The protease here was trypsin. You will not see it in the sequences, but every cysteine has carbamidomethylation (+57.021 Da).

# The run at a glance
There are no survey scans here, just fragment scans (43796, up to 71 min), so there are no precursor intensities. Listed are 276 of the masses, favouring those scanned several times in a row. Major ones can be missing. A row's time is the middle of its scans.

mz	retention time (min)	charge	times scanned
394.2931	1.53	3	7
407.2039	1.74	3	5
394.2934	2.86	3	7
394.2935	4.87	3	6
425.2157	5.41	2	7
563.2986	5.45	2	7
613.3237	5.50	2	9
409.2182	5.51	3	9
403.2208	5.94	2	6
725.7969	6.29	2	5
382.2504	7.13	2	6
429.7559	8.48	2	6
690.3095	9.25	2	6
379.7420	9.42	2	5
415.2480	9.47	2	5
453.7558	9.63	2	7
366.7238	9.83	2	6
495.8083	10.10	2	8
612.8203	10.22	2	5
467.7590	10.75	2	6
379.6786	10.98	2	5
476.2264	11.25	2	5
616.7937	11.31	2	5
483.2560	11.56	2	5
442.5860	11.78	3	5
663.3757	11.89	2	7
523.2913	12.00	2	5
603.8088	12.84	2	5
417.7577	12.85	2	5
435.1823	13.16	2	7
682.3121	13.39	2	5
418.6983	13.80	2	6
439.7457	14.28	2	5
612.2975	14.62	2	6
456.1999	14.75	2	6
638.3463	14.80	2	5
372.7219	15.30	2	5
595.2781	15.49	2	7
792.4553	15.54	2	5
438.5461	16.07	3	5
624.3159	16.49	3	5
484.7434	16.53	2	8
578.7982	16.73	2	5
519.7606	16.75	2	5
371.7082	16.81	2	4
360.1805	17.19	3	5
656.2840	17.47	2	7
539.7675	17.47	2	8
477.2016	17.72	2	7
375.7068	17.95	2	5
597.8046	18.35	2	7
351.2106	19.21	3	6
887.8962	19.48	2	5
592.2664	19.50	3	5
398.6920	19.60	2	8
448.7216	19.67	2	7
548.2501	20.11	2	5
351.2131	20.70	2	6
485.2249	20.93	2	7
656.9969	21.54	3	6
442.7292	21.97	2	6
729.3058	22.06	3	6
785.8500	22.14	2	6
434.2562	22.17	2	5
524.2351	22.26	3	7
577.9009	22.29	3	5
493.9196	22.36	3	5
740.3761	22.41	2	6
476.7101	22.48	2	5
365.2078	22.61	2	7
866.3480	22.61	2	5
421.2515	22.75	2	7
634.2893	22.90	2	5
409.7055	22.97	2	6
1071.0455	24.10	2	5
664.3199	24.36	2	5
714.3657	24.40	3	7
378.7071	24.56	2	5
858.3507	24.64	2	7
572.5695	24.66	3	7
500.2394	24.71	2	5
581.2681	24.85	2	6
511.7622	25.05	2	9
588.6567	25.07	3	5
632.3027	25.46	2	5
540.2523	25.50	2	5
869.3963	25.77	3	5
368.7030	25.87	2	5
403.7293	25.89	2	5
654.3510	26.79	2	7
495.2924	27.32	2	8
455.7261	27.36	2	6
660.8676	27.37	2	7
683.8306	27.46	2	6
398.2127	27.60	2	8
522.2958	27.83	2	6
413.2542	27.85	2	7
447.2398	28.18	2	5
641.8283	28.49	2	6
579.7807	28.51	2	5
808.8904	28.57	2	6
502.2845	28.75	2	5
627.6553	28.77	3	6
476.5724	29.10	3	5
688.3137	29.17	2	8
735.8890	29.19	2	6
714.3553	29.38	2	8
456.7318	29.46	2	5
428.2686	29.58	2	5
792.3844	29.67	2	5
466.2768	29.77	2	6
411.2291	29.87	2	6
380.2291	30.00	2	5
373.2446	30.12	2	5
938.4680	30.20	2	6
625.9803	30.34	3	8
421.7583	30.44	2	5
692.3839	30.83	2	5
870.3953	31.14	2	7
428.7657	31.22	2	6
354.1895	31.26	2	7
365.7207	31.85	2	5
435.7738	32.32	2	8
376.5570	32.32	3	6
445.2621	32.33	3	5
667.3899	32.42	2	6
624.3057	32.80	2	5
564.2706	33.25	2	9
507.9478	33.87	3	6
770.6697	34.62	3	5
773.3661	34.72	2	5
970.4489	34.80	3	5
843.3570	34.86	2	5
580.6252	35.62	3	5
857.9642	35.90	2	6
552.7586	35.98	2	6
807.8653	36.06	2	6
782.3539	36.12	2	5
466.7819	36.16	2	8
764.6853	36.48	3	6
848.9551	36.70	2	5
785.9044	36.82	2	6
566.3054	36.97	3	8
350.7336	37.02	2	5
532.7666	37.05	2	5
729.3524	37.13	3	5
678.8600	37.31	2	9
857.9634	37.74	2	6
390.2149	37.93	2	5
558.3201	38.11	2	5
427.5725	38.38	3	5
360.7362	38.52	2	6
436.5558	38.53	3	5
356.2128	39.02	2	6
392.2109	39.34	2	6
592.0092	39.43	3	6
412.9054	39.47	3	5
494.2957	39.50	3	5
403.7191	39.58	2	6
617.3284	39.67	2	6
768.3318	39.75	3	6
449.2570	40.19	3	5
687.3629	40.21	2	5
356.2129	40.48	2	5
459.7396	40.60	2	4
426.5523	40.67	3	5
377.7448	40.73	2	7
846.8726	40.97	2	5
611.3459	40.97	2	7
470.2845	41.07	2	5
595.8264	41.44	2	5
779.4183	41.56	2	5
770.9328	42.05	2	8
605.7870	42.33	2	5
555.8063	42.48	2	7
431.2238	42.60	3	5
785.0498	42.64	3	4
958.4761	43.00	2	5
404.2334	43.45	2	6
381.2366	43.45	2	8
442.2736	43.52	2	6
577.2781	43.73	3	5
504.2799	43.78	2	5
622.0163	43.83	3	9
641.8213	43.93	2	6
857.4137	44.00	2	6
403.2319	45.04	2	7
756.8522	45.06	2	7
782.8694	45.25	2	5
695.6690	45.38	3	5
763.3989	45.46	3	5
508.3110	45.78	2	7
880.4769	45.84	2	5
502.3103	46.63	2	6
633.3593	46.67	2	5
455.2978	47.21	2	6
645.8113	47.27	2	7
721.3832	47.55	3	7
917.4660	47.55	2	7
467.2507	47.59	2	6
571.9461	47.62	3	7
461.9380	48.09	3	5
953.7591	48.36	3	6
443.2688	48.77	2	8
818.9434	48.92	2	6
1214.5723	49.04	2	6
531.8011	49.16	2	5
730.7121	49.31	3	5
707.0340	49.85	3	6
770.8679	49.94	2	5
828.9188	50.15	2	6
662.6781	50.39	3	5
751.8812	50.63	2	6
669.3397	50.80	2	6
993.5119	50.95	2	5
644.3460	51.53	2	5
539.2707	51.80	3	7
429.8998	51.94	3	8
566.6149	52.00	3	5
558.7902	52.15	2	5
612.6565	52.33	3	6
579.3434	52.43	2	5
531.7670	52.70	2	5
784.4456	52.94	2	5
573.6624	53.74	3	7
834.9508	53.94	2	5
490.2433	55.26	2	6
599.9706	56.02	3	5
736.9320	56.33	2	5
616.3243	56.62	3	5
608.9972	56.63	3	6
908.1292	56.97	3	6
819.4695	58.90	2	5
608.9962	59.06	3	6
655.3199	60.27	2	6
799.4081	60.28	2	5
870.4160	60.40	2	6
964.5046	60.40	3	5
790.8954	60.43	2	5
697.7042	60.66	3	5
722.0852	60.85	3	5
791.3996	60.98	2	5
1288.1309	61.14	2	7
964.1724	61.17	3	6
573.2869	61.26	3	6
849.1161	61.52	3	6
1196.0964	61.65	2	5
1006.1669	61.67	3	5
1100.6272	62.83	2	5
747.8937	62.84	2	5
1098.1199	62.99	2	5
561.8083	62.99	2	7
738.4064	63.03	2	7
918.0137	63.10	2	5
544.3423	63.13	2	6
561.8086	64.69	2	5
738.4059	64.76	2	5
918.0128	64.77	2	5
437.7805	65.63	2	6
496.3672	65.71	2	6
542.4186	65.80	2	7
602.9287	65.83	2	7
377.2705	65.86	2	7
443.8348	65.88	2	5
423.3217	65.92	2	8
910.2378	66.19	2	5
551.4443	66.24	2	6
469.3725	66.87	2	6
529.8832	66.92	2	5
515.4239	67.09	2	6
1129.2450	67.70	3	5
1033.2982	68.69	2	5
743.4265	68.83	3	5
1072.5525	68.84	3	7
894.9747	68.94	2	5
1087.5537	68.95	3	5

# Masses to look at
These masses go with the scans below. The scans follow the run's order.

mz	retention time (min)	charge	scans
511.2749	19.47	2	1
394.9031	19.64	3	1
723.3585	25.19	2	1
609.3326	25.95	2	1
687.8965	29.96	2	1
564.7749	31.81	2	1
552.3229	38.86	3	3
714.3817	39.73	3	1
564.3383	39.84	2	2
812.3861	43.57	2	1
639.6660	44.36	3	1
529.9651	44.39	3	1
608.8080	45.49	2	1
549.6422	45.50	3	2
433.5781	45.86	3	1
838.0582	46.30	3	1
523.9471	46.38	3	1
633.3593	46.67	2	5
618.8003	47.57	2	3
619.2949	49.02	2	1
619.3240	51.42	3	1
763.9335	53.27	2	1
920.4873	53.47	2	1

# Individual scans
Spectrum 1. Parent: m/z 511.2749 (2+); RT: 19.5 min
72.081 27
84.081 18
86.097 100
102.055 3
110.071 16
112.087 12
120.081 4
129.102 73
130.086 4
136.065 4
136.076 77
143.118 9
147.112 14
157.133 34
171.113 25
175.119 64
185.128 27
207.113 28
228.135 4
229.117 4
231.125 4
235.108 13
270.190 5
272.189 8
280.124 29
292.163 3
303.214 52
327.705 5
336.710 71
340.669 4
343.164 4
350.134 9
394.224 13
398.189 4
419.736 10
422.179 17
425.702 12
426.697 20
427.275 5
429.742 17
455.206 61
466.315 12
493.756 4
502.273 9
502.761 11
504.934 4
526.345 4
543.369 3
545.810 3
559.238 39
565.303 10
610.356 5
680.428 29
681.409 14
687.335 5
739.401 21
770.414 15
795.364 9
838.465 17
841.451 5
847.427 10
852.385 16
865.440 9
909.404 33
Leading candidate: YADEVIRR
Probability correct: 95%
Annotated peaks: 72.08: immonium V, 86.10: immonium L/I, 102.06: immonium E, 112.09: immonium R-NH3, 136.08: immonium Y, 175.12: y1, 207.11: a2, 229.12: int. EV, 235.11: b2, 270.19: int. IR, 272.19: y4^2, 327.71: y5-H2O^2, 336.71: y5^2, 350.13: b3, 394.22: y6^2, 427.28: y3-NH3, 429.74: y7^2, 502.27: p-H2O^2, 502.76: p-NH3^2, 526.35: y4-NH3, 543.37: y4, 770.41: y6-NH3, 841.45: y7-NH3, 847.43: b7

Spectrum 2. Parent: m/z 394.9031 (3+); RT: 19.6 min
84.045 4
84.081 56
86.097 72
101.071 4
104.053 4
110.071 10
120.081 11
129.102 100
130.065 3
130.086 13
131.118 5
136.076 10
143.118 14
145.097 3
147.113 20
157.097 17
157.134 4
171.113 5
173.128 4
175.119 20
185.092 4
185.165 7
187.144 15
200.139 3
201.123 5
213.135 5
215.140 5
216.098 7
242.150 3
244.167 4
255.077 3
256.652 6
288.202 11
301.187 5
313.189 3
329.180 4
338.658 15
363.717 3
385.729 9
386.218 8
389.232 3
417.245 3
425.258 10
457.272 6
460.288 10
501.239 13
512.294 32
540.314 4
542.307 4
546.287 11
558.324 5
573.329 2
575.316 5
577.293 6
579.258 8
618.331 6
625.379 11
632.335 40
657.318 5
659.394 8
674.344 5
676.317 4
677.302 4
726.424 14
Leading candidate: K(+14.02)TGGVTISHLR
Probability correct: 85%
Competing matches: other 15%
Annotated peaks: 86.10: immonium L/I, 110.07: immonium H, 175.12: y1, 213.14: y3^2, 216.10: int. TGG, 244.17: b2, 256.65: y4^2, 288.20: y2, 301.19: b3, 313.19: y5^2, 363.72: y6^2, 389.23: p-NH3^3, 425.26: y3, 457.27: b5, 512.29: y4, 540.31: b6-H2O, 558.32: b6, 625.38: y5, 726.42: y6

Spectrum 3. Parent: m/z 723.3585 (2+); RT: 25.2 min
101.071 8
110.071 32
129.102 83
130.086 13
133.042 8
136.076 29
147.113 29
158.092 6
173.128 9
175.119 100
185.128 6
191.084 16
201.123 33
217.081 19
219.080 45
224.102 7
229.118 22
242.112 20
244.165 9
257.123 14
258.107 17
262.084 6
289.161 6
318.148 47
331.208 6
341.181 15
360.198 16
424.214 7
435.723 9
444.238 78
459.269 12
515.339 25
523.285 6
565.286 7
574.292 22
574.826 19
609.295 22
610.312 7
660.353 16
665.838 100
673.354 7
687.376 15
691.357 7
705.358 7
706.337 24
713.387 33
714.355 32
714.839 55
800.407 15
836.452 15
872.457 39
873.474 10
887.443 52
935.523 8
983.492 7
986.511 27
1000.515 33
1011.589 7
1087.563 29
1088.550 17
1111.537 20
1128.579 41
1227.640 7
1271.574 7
Leading candidate: M(+15.99)AVQQGQIDVANR
Probability correct: 99%
Annotated peaks: 101.07: immonium Q, 158.09: y1-NH3, 175.12: y1, 191.08: a2, 219.08: b2, 289.16: y2, 318.15: b3, 360.20: y3, 459.27: y4, 574.29: y5, 687.38: y6, 691.36: p-CH4SO^2, 714.36: p-H2O^2, 872.46: y8, 983.49: y9-NH3, 1000.52: y9, 1111.54: y10-NH3, 1128.58: y10, 1227.64: y11

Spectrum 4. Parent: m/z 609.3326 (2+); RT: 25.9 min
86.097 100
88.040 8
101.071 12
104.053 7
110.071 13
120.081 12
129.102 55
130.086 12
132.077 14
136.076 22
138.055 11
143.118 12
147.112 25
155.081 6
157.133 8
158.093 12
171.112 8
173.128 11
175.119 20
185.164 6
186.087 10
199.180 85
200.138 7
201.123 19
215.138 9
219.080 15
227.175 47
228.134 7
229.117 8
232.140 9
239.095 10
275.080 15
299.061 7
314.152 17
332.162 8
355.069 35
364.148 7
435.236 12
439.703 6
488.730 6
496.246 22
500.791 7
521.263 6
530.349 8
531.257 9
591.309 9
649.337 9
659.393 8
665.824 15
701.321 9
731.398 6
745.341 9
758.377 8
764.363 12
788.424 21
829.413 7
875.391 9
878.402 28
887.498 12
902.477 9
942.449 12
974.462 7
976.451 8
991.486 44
Leading candidate: LIINDVDCKK
Probability correct: 99%
Annotated peaks: 86.10: immonium L/I, 88.04: immonium D, 129.10: y1-H2O, 130.09: y1-NH3, 147.11: y1, 199.18: a2, 200.14: int. IN-CO, 227.18: b2, 228.13: int. IN, 435.24: y3, 439.70: y7^2, 496.25: y8^2, 649.34: y5, 764.36: y6, 878.40: y7, 974.46: y8-NH3, 991.49: y8

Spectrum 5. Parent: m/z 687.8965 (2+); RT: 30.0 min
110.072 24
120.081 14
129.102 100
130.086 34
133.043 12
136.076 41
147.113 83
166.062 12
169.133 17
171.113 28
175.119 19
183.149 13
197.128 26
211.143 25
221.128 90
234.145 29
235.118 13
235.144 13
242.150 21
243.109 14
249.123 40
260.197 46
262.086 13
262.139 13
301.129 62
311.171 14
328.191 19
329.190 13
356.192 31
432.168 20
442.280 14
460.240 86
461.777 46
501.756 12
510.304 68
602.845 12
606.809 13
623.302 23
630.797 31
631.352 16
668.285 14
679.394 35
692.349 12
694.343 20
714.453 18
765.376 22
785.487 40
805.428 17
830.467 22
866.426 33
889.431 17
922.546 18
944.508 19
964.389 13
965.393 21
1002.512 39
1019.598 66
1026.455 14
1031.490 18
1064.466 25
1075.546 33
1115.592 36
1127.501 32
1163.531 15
Leading candidate: LGANPHANGGLLLK
Probability correct: 99%
Annotated peaks: 110.07: immonium H, 129.10: y1-H2O, 130.09: y1-NH3, 147.11: y1, 171.11: b2, 242.15: b3, 243.11: int. GAN, 260.20: y2, 356.19: b4, 461.78: y9^2, 501.76: b11^2, 510.30: y10^2, 602.85: y12^2, 631.35: y13^2, 714.45: y7, 785.49: y8, 889.43: b10, 922.55: y9, 1002.51: b11, 1019.60: y10, 1115.59: b12
Probable second peptide in the scan: TFTCTAAYPESK, 2+, precursor 688.31. Ions: 234.15: y2, 249.12: b2, 460.24: y4, 623.30: y5, 694.34: y6, 765.38: y7, 866.43: y8, 1026.46: y9, 1127.50: y10

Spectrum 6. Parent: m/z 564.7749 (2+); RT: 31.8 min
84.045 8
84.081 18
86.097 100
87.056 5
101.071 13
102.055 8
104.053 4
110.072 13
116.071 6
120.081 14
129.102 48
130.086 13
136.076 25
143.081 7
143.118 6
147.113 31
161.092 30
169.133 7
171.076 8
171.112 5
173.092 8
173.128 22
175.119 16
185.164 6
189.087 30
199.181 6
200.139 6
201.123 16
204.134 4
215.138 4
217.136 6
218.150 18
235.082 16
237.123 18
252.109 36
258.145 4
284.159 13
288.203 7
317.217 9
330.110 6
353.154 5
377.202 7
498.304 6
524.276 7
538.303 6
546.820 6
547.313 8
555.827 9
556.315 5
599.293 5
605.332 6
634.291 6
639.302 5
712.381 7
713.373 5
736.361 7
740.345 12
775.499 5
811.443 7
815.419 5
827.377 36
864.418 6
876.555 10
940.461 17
Leading candidate: TSLSTDFTEK
Probability correct: 99%
Annotated peaks: 84.05: immonium E-H2O, 84.08: immonium K-NH3, 86.10: immonium L/I, 102.06: immonium E, 120.08: immonium F, 129.10: y1-H2O, 130.09: y1-NH3, 147.11: y1, 161.09: a2, 171.08: b2-H2O, 173.13: int. SL-CO, 189.09: b2, 201.12: int. SL, 258.15: y2-H2O, 284.16: b3-H2O, 377.20: y3, 524.28: y4, 639.30: y5, 740.35: y6, 827.38: y7, 940.46: y8

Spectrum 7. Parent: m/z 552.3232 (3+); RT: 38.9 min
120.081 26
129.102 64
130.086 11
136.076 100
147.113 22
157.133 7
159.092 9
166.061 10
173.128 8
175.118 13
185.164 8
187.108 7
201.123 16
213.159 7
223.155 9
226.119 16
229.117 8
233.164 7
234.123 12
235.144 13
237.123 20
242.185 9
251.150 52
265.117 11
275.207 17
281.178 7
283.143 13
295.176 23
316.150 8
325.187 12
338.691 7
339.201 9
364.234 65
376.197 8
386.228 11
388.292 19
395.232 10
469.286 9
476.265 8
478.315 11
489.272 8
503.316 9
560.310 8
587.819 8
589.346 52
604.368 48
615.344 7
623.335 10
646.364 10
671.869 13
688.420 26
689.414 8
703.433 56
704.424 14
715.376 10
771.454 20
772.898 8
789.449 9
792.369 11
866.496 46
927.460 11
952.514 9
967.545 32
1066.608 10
Leading candidate: IQVHPYKSILSELK
Probability correct: 80%
Competing matches: other 20%
Annotated peaks: 129.10: y1-H2O, 130.09: y1-NH3, 136.08: immonium Y, 147.11: y1, 295.18: y5^2, 386.23: y7-H2O^2, 395.23: y7^2, 476.27: y4, 589.35: y5, 771.45: y7-H2O, 789.45: y7, 866.50: b7, 1066.61: b9

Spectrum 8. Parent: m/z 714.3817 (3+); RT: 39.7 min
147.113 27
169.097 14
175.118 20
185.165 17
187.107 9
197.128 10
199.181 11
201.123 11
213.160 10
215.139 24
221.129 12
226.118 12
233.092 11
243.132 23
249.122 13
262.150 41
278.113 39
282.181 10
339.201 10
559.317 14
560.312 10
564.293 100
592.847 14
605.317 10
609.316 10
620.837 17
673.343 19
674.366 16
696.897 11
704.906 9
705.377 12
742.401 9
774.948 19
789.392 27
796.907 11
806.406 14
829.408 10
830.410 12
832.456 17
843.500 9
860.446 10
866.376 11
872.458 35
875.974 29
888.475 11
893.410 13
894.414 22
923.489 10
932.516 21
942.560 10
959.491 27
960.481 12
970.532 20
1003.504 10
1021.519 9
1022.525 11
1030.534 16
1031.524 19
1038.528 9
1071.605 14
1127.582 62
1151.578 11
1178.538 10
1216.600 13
Leading candidate: YNLSDGVLLKDNHIGAAGGVK
Probability correct: 90%
Annotated peaks: 147.11: y1, 278.11: b2, 559.32: y7, 696.90: y14^2, 774.95: y16^2, 832.46: y17^2, 875.97: y18^2, 932.52: y19^2, 1038.53: y11

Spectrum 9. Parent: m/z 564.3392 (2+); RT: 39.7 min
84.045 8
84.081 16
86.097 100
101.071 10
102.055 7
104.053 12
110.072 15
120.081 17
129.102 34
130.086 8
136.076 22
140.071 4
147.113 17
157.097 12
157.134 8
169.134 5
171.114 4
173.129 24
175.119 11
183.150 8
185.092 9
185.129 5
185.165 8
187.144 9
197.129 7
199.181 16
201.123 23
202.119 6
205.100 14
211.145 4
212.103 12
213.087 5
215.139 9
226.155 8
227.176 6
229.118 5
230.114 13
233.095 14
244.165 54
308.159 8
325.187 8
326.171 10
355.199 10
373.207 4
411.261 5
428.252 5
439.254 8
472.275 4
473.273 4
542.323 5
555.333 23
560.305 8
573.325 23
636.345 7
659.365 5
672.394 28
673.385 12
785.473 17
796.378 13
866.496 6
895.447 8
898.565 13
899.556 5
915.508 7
Leading candidate: QTLLVTVEPK
Probability correct: 99%
Annotated peaks: 84.05: immonium E-H2O, 84.08: immonium K-NH3, 86.10: immonium L/I, 101.07: a1, 102.06: immonium E, 129.10: y1-H2O, 130.09: y1-NH3, 147.11: y1, 173.13: int. VT-CO, 187.14: int. TL-CO, 197.13: int. TL-H2O, 199.18: int. LL-CO, 201.12: int. VT, 202.12: a2, 212.10: b2-H2O, 213.09: b2-NH3, 215.14: int. TL, 226.16: y2-H2O, 227.18: int. LL, 229.12: int. VE, 230.11: b2, 244.17: y2, 325.19: b3-H2O, 326.17: b3-NH3, 355.20: y3-H2O, 373.21: y3, 439.25: b4-NH3, 472.28: y4, 555.33: p-H2O^2, 573.33: y5, 672.39: y6, 785.47: y7, 866.50: b8-H2O, 898.57: y8

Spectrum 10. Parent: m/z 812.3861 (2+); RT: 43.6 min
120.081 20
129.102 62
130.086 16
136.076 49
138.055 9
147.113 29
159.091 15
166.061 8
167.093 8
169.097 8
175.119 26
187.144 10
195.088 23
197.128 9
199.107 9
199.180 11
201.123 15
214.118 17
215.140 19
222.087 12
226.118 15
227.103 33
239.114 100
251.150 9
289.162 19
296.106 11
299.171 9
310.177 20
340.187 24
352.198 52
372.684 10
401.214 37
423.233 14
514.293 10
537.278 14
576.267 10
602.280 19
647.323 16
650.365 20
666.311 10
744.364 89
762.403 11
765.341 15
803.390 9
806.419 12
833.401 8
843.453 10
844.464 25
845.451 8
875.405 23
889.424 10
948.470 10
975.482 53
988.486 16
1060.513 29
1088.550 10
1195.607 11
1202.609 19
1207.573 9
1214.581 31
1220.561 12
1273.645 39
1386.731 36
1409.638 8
Leading candidate: ITDSFGCTEVIPER
Probability correct: 90%
Annotated peaks: 120.08: immonium F, 175.12: y1, 187.14: a2, 197.13: b2-H2O, 215.14: b2, 401.21: y3, 514.29: y4, 803.39: p-H2O^2, 843.45: y7, 1060.51: y9, 1207.57: y10, 1409.64: y12
Probable second peptide in the scan: THLANLPIYYEYK, 2+, precursor 812.92. Ions: 147.11: y1, 239.11: b2, 310.18: y2, 352.20: b3, 423.23: b4, 537.28: b5, 602.28: y4, 650.37: b6, 765.34: y5, 975.48: y7, 1202.61: y9, 1273.65: y10, 1386.73: y11

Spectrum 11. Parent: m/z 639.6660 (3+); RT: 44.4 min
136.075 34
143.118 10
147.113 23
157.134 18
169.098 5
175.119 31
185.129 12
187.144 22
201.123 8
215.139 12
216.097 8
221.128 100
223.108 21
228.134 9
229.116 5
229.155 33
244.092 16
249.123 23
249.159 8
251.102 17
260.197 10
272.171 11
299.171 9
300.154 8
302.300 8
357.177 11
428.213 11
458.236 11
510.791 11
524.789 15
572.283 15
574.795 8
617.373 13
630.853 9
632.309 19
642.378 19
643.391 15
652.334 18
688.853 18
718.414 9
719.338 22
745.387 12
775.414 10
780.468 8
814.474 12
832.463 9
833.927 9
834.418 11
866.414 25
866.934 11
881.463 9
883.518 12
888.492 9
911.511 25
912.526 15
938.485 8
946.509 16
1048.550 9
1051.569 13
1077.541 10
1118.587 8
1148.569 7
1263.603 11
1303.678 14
Leading candidate: LANELLDAMNNTGASVKR
Probability correct: 99%
Annotated peaks: 157.13: a2, 175.12: y1, 185.13: b2, 216.10: int. GAS, 299.17: b3, 300.15: int. LDA, 357.18: int. NEL, 428.21: b4, 574.80: y11^2, 617.37: y6, 632.31: y12^2, 688.85: y13^2, 718.41: y7, 745.39: y14^2, 832.46: y8, 866.93: y16^2, 946.51: y9, 1077.54: y10, 1263.60: y12

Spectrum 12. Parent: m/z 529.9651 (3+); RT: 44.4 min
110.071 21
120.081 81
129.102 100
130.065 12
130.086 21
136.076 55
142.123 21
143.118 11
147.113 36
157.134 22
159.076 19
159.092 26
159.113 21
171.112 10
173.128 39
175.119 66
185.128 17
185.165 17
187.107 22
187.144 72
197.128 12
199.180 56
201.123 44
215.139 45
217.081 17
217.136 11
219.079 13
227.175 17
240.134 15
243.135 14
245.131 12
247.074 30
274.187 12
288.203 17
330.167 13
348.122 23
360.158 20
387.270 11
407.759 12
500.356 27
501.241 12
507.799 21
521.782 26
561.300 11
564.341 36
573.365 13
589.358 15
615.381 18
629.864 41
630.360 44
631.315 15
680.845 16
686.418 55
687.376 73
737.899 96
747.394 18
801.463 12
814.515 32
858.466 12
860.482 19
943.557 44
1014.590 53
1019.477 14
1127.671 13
Leading candidate: ITDMLAEKADIIVR
Probability correct: 99%
Annotated peaks: 157.13: int. LA-CO, 175.12: y1, 185.13: int. LA, 187.14: a2, 197.13: b2-H2O, 199.18: int. II-CO, 215.14: b2, 217.08: int. TD, 217.14: int. ML-CO, 219.08: int. DM-CO, 227.18: int. II, 245.13: int. ML, 247.07: int. DM, 274.19: y2, 330.17: b3, 348.12: int. TDM, 360.16: int. DML, 387.27: y3, 407.76: y7^2, 500.36: y4, 507.80: y9^2, 564.34: y10^2, 615.38: y5, 629.86: y11^2, 630.36: y11^2 isotope, 686.42: y6, 687.38: y12^2, 737.90: y13^2, 814.52: y7, 943.56: y8, 1014.59: y9, 1127.67: y10

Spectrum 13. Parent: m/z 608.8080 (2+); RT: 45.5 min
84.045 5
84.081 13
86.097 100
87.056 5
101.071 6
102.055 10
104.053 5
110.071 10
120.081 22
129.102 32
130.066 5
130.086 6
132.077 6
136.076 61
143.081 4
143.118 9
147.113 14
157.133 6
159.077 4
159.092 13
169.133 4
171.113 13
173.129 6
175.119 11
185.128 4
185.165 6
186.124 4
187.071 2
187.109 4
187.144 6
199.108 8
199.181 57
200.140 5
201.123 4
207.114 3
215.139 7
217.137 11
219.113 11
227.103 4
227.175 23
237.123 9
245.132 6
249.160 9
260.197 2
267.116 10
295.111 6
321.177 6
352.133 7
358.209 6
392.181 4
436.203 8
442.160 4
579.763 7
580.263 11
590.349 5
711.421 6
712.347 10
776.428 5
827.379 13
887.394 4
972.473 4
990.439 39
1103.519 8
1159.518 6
Leading candidate: ILYDYLDSSK
Probability correct: 99%
Annotated peaks: 84.08: immonium K-NH3, 86.10: immonium L/I, 129.10: y1-H2O, 130.09: y1-NH3, 136.08: immonium Y, 147.11: y1, 199.18: a2, 227.18: b2, 321.18: y3, 392.18: int. LYD, 436.20: y4, 442.16: int. YDY, 712.35: y6, 827.38: y7, 990.44: y8, 1103.52: y9

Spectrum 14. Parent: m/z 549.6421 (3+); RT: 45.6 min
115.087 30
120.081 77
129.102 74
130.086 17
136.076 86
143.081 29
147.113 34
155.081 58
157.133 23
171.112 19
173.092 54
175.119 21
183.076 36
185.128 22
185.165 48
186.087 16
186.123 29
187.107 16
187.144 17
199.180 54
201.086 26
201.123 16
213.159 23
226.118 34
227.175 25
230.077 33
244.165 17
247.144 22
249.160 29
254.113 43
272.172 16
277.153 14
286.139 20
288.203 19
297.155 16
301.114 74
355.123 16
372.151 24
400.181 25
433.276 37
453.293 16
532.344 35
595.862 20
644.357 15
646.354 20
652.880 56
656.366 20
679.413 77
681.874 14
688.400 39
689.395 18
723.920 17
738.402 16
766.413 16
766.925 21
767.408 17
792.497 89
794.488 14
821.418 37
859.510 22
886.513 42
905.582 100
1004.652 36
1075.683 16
Leading candidate: EAAANDAVILFVGTKK
Probability correct: 99%
Annotated peaks: 115.09: int. AA-CO, 120.08: immonium F, 129.10: y1-H2O, 130.09: y1-NH3, 143.08: int. AA, 147.11: y1, 171.11: int. AV, 173.09: a2, 183.08: b2-H2O, 185.17: int. VI-CO, 186.09: int. AN, 199.18: int. IL-CO, 201.09: b2, 213.16: int. VI, 227.18: int. IL, 230.08: int. ND, 247.14: int. FV, 254.11: b3-H2O, 286.14: int. DAV, 301.11: int. AND, 372.15: int. AAND, 400.18: int. NDAV, 433.28: y4, 453.29: y8^2, 532.34: y5, 595.86: y11^2, 652.88: y12^2, 679.41: y6, 688.40: y13^2, 723.92: y14^2, 792.50: y7, 905.58: y8, 1004.65: y9, 1075.68: y10

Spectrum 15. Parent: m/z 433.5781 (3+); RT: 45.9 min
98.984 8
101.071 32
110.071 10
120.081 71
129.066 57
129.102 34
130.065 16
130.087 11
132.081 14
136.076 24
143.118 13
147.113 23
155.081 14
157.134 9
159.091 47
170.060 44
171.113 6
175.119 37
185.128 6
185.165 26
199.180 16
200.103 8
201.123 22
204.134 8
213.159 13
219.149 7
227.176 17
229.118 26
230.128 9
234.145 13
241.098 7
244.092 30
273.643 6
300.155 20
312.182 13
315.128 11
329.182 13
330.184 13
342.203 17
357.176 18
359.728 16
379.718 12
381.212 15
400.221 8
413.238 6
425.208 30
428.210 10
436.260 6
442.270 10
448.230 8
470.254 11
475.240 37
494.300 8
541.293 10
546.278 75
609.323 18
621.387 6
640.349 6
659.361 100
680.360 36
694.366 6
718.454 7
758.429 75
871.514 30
Leading candidate: AGADLLVLAYHR
Probability correct: 99%
Annotated peaks: 101.07: a2, 110.07: immonium H, 129.07: b2, 136.08: immonium Y, 157.13: int. LA-CO, 175.12: y1, 185.13: int. LA, 185.17: int. LV-CO, 199.18: int. LL-CO, 200.10: b3, 201.12: int. DL-CO, 213.16: int. LV, 227.18: int. LL, 229.12: int. DL, 244.09: int. GAD, 273.64: y4^2, 300.16: int. ADL, 315.13: b4, 330.18: y5^2, 342.20: int. DLL, 357.18: int. GADL, 379.72: y6^2, 400.22: a5, 413.24: int. ADLL, 428.21: b5, 436.26: y7^2, 475.24: y3, 541.29: b6, 546.28: y4, 659.36: y5, 758.43: y6, 871.51: y7
Probable second peptide in the scan: WADIFSK, 2+, precursor 433.72. Ions: 147.11: y1, 234.15: y2, 381.21: y3, 494.30: y4, 609.32: y5, 680.36: y6

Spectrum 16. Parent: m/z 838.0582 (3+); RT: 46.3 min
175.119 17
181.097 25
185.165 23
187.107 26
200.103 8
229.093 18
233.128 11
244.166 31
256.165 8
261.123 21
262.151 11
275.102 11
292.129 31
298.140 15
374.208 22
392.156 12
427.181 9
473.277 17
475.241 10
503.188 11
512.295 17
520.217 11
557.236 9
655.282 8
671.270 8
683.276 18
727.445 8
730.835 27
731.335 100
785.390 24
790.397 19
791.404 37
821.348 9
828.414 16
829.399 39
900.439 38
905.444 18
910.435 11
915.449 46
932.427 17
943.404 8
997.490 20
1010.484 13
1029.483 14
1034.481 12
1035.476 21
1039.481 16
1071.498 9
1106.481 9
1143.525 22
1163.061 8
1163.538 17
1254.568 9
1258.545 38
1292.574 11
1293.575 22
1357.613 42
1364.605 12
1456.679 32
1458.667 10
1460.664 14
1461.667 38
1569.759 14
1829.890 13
Leading candidate: YQNNYPYIVVDNEAGMEHISR
Probability correct: 99%
Annotated peaks: 175.12: y1, 262.15: y2, 275.10: b2-NH3, 292.13: b2, 374.21: int. PYI, 392.16: int. NNY, 473.28: int. PYIV, 503.19: b4-NH3, 512.30: y4, 520.22: b4, 655.28: a5, 683.28: b5, 785.39: y14^2, 829.40: y7, 900.44: y8, 915.45: y16^2, 943.40: b7, 1029.48: y9, 1143.53: y10, 1258.55: y11, 1357.61: y12, 1456.68: y13, 1569.76: y14, 1829.89: y16

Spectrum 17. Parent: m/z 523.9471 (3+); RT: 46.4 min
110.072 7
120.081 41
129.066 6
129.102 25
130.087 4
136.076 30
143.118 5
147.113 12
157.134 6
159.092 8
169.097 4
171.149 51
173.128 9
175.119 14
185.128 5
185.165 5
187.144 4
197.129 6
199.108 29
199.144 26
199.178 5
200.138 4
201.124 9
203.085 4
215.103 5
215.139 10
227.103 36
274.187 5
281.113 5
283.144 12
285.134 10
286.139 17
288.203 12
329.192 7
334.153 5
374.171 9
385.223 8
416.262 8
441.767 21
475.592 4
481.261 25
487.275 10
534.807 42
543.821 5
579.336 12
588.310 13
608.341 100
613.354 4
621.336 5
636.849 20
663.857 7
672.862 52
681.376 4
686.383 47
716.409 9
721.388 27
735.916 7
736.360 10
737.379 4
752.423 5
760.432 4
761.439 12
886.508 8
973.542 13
Leading candidate: GAPEFWIANVRPGR
Probability correct: 99%
Annotated peaks: 120.08: immonium F, 129.07: b2, 159.09: immonium W, 175.12: y1, 329.19: y3, 374.17: int. PEF, 385.22: y7^2, 441.77: y8^2, 481.26: y12^3, 534.81: y9^2, 608.34: y10^2, 663.86: y11-H2O^2, 672.86: y11^2, 681.38: y6-NH3, 721.39: y12^2, 752.42: y7-NH3
Probable second peptide in the scan: VVVDALSGLKGDLAGR, 3+, precursor 523.97. Ions: 199.14: b2, 416.26: y4, 588.31: y6, 716.41: y7, 886.51: y9, 973.54: y10

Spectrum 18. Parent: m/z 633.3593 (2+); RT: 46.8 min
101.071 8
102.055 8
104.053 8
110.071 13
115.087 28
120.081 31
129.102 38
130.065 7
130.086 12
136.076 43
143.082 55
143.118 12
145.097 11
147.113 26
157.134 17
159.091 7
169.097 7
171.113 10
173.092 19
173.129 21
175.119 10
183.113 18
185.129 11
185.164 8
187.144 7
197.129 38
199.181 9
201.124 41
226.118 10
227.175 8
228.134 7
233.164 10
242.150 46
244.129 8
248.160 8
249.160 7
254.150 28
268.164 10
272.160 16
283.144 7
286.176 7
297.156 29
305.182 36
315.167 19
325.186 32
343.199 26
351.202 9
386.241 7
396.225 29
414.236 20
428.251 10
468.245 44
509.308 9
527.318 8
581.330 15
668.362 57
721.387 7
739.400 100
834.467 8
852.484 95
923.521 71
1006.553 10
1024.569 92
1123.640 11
Leading candidate: AAVTALASLYGTK
Probability correct: 99%
Annotated peaks: 115.09: a2, 129.10: y1-H2O, 130.09: y1-NH3, 136.08: immonium Y, 143.08: b2, 143.12: int. AV-CO, 145.10: int. TA-CO, 147.11: y1, 157.13: int. AL-CO, 171.11: int. AV, 173.09: int. TA, 173.13: int. VT-CO, 183.11: int. VT-H2O, 185.13: int. AL, 201.12: int. VT, 242.15: b3, 248.16: y2, 254.15: int. AVT-H2O, 268.16: int. TAL-H2O, 272.16: int. AVT, 286.18: int. TAL, 305.18: y3, 325.19: b4-H2O, 343.20: b4, 386.24: a5, 396.23: b5-H2O, 414.24: b5, 468.25: y4, 509.31: b6-H2O, 527.32: b6, 581.33: y5, 668.36: y6, 721.39: y7-H2O, 739.40: y7, 834.47: y8-H2O, 852.48: y8, 923.52: y9, 1006.55: y10-H2O, 1024.57: y10, 1123.64: y11

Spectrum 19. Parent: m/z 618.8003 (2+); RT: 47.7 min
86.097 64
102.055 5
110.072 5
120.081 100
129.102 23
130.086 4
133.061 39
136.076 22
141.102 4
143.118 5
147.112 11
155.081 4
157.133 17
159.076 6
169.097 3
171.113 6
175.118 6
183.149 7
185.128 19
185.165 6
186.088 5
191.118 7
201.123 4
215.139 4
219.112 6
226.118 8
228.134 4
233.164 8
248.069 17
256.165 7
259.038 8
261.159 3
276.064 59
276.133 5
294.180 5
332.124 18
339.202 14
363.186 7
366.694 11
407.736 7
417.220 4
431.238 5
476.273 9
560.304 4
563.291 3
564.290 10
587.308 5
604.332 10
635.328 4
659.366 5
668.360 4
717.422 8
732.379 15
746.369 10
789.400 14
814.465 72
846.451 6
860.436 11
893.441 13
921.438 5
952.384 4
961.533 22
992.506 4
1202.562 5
Leading candidate: DCFPIQLSEK
Probability correct: 99%
Annotated peaks: 86.10: immonium L/I, 102.06: immonium E, 120.08: immonium F, 129.10: y1-H2O, 130.09: y1-NH3, 147.11: y1, 201.12: int. LS, 248.07: a2, 276.06: b2, 339.20: int. PIQ, 363.19: y3, 407.74: y7^2, 476.27: y4, 587.31: y5-NH3, 604.33: y5, 668.36: int. PIQLSE, 717.42: y6, 814.47: y7, 961.53: y8

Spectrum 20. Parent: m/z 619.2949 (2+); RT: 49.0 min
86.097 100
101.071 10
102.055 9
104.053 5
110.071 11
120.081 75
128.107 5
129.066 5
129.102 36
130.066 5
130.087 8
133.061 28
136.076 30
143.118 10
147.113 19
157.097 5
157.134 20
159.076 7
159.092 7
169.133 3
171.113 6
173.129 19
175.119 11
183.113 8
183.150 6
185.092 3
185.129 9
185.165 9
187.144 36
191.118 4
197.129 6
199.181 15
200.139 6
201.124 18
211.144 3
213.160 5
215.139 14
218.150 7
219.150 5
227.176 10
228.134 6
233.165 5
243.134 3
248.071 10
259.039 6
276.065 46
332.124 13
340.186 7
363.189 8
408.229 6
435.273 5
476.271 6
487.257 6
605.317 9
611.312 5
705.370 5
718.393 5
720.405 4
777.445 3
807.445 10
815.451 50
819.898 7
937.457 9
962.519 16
Compared with scan 19, this peptide measures about 0.99 Da heavier. Recurring here: that scan's b2, y1, y3 and y4. Moved by the same mass, divided by the ion's charge: that scan's y5 to 605.32, y7 to 815.45, y7^2 to 408.23, y8 to 962.52.
Leading candidate: DCFPIQ(+0.98)LSEK
Probability correct: 99%
Annotated peaks: 86.10: immonium L/I, 102.06: immonium E, 120.08: immonium F, 129.10: y1-H2O, 130.09: y1-NH3, 147.11: y1, 173.13: int. LS-CO, 183.11: int. LS-H2O, 183.15: int. PI-CO, 201.12: int. LS, 211.14: int. PI, 215.14: int. IQ(+0.98)-CO, 243.13: int. IQ(+0.98), 248.07: a2, 276.07: b2, 340.19: int. PIQ(+0.98), 363.19: y3, 408.23: y7^2, 476.27: y4, 487.26: int. FPIQ(+0.98), 605.32: y5, 718.39: y6, 815.45: y7, 962.52: y8

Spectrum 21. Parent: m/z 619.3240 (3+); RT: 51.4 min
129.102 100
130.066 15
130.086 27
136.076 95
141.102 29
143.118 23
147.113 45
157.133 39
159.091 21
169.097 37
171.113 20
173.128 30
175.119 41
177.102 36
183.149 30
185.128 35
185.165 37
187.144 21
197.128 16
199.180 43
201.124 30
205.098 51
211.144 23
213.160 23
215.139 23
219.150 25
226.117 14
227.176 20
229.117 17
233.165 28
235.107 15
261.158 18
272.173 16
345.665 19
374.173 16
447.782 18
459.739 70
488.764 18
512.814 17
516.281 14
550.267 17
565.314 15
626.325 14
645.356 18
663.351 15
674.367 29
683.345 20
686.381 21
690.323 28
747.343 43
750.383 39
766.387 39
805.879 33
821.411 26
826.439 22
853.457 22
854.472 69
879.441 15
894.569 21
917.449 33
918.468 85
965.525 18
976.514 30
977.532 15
Leading candidate: LLEDGINAIGLGPQGM(+15.99)GGK
Probability correct: 90%
Annotated peaks: 129.10: y1-H2O, 130.09: y1-NH3, 147.11: y1, 199.18: a2, 227.18: b2, 261.16: y3, 345.67: y7^2, 374.17: y8^2, 626.33: y7-CH4SO, 683.35: y8-CH4SO, 690.32: y7, 747.34: y8, 853.46: y10-CH4SO, 917.45: y10

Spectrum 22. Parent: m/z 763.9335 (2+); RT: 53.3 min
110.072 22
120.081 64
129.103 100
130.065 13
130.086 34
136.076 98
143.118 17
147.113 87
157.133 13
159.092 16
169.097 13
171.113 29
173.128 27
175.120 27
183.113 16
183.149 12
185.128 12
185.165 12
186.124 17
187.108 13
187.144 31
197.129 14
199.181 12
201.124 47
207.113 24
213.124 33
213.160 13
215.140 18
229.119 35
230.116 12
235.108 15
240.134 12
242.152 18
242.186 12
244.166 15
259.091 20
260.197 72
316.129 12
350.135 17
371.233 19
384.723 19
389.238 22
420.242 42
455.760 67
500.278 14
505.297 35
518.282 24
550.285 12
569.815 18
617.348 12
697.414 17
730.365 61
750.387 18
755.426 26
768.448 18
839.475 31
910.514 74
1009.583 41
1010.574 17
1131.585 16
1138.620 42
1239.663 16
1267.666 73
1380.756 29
Leading candidate: RGIEAAVAAAVEELK
Probability correct: 99%
Annotated peaks: 129.10: y1-H2O, 130.09: y1-NH3, 143.12: int. GI-CO, 147.11: y1, 171.11: int. GI, 201.12: int. VE-CO, 229.12: int. VE, 242.15: int. AAV, 242.19: y2-H2O, 259.09: int. EE, 260.20: y2, 371.23: y3-H2O, 384.72: b8^2, 389.24: y3, 420.24: b9^2, 455.76: b10^2, 500.28: y4-H2O, 505.30: b11^2, 518.28: y4, 569.82: b12^2, 617.35: y5, 755.43: p-NH3^2, 768.45: b8, 839.48: b9, 910.51: b10, 1009.58: b11, 1138.62: b12, 1267.67: b13, 1380.76: b14

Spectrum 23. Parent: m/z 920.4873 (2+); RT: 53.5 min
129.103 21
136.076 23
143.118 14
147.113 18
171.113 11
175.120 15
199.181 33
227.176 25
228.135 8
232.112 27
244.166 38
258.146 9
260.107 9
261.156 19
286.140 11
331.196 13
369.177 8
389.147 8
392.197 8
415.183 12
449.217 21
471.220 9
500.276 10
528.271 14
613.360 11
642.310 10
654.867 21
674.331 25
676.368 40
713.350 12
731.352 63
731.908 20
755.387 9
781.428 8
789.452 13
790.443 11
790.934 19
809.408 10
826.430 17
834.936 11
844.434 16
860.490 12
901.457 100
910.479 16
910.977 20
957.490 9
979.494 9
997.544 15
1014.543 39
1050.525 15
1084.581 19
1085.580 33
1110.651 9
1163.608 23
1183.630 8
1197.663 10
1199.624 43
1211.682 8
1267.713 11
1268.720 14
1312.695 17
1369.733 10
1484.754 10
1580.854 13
Against scan 21, the neutral mass is about 15.99 Da lighter. Shared peaks include that scan's b2, y1 and y3. Moved by the same mass: scan 21's y7 to 674.33, y8 to 731.35, y10 to 901.46.
Leading candidate: LLEDGINAIGLGPQGMGGK
Probability correct: 99%
Annotated peaks: 129.10: y1-H2O, 143.12: int. GI-CO, 147.11: y1, 171.11: int. GI, 199.18: a2, 227.18: b2, 228.14: int. IN, 261.16: y3, 286.14: int. DGI, 392.20: y4, 415.18: int. LEDG, 449.22: y5, 528.27: b5, 674.33: y7, 731.35: y8, 809.41: b8-NH3, 826.43: b8, 844.43: y9, 901.46: y10, 1014.54: y11, 1085.58: y12, 1199.62: y13, 1312.70: y14, 1369.73: y15, 1484.75: y16

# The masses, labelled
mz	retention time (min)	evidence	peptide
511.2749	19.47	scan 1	YADEVIRR
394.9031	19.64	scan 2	K(+14.02)TGGVTISHLR
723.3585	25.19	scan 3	M(+15.99)AVQQGQIDVANR
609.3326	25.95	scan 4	LIINDVDCKK
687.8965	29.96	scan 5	LGANPHANGGLLLK
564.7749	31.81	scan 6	TSLSTDFTEK
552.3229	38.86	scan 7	IQVHPYKSILSELK (uncertain)
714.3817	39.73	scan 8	YNLSDGVLLKDNHIGAAGGVK
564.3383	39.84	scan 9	QTLLVTVEPK
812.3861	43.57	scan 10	ITDSFGCTEVIPER
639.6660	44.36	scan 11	LANELLDAMNNTGASVKR
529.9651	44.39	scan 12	ITDMLAEKADIIVR
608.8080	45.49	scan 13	ILYDYLDSSK
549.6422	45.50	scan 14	EAAANDAVILFVGTKK
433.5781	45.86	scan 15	AGADLLVLAYHR
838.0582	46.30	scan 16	YQNNYPYIVVDNEAGMEHISR
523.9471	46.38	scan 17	GAPEFWIANVRPGR
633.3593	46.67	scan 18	AAVTALASLYGTK
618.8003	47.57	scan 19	DCFPIQLSEK
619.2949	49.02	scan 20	DCFPIQ(+0.98)LSEK
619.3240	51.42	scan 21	LLEDGINAIGLGPQGM(+15.99)GGK
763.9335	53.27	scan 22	RGIEAAVAAAVEELK
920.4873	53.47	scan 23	LLEDGINAIGLGPQGMGGK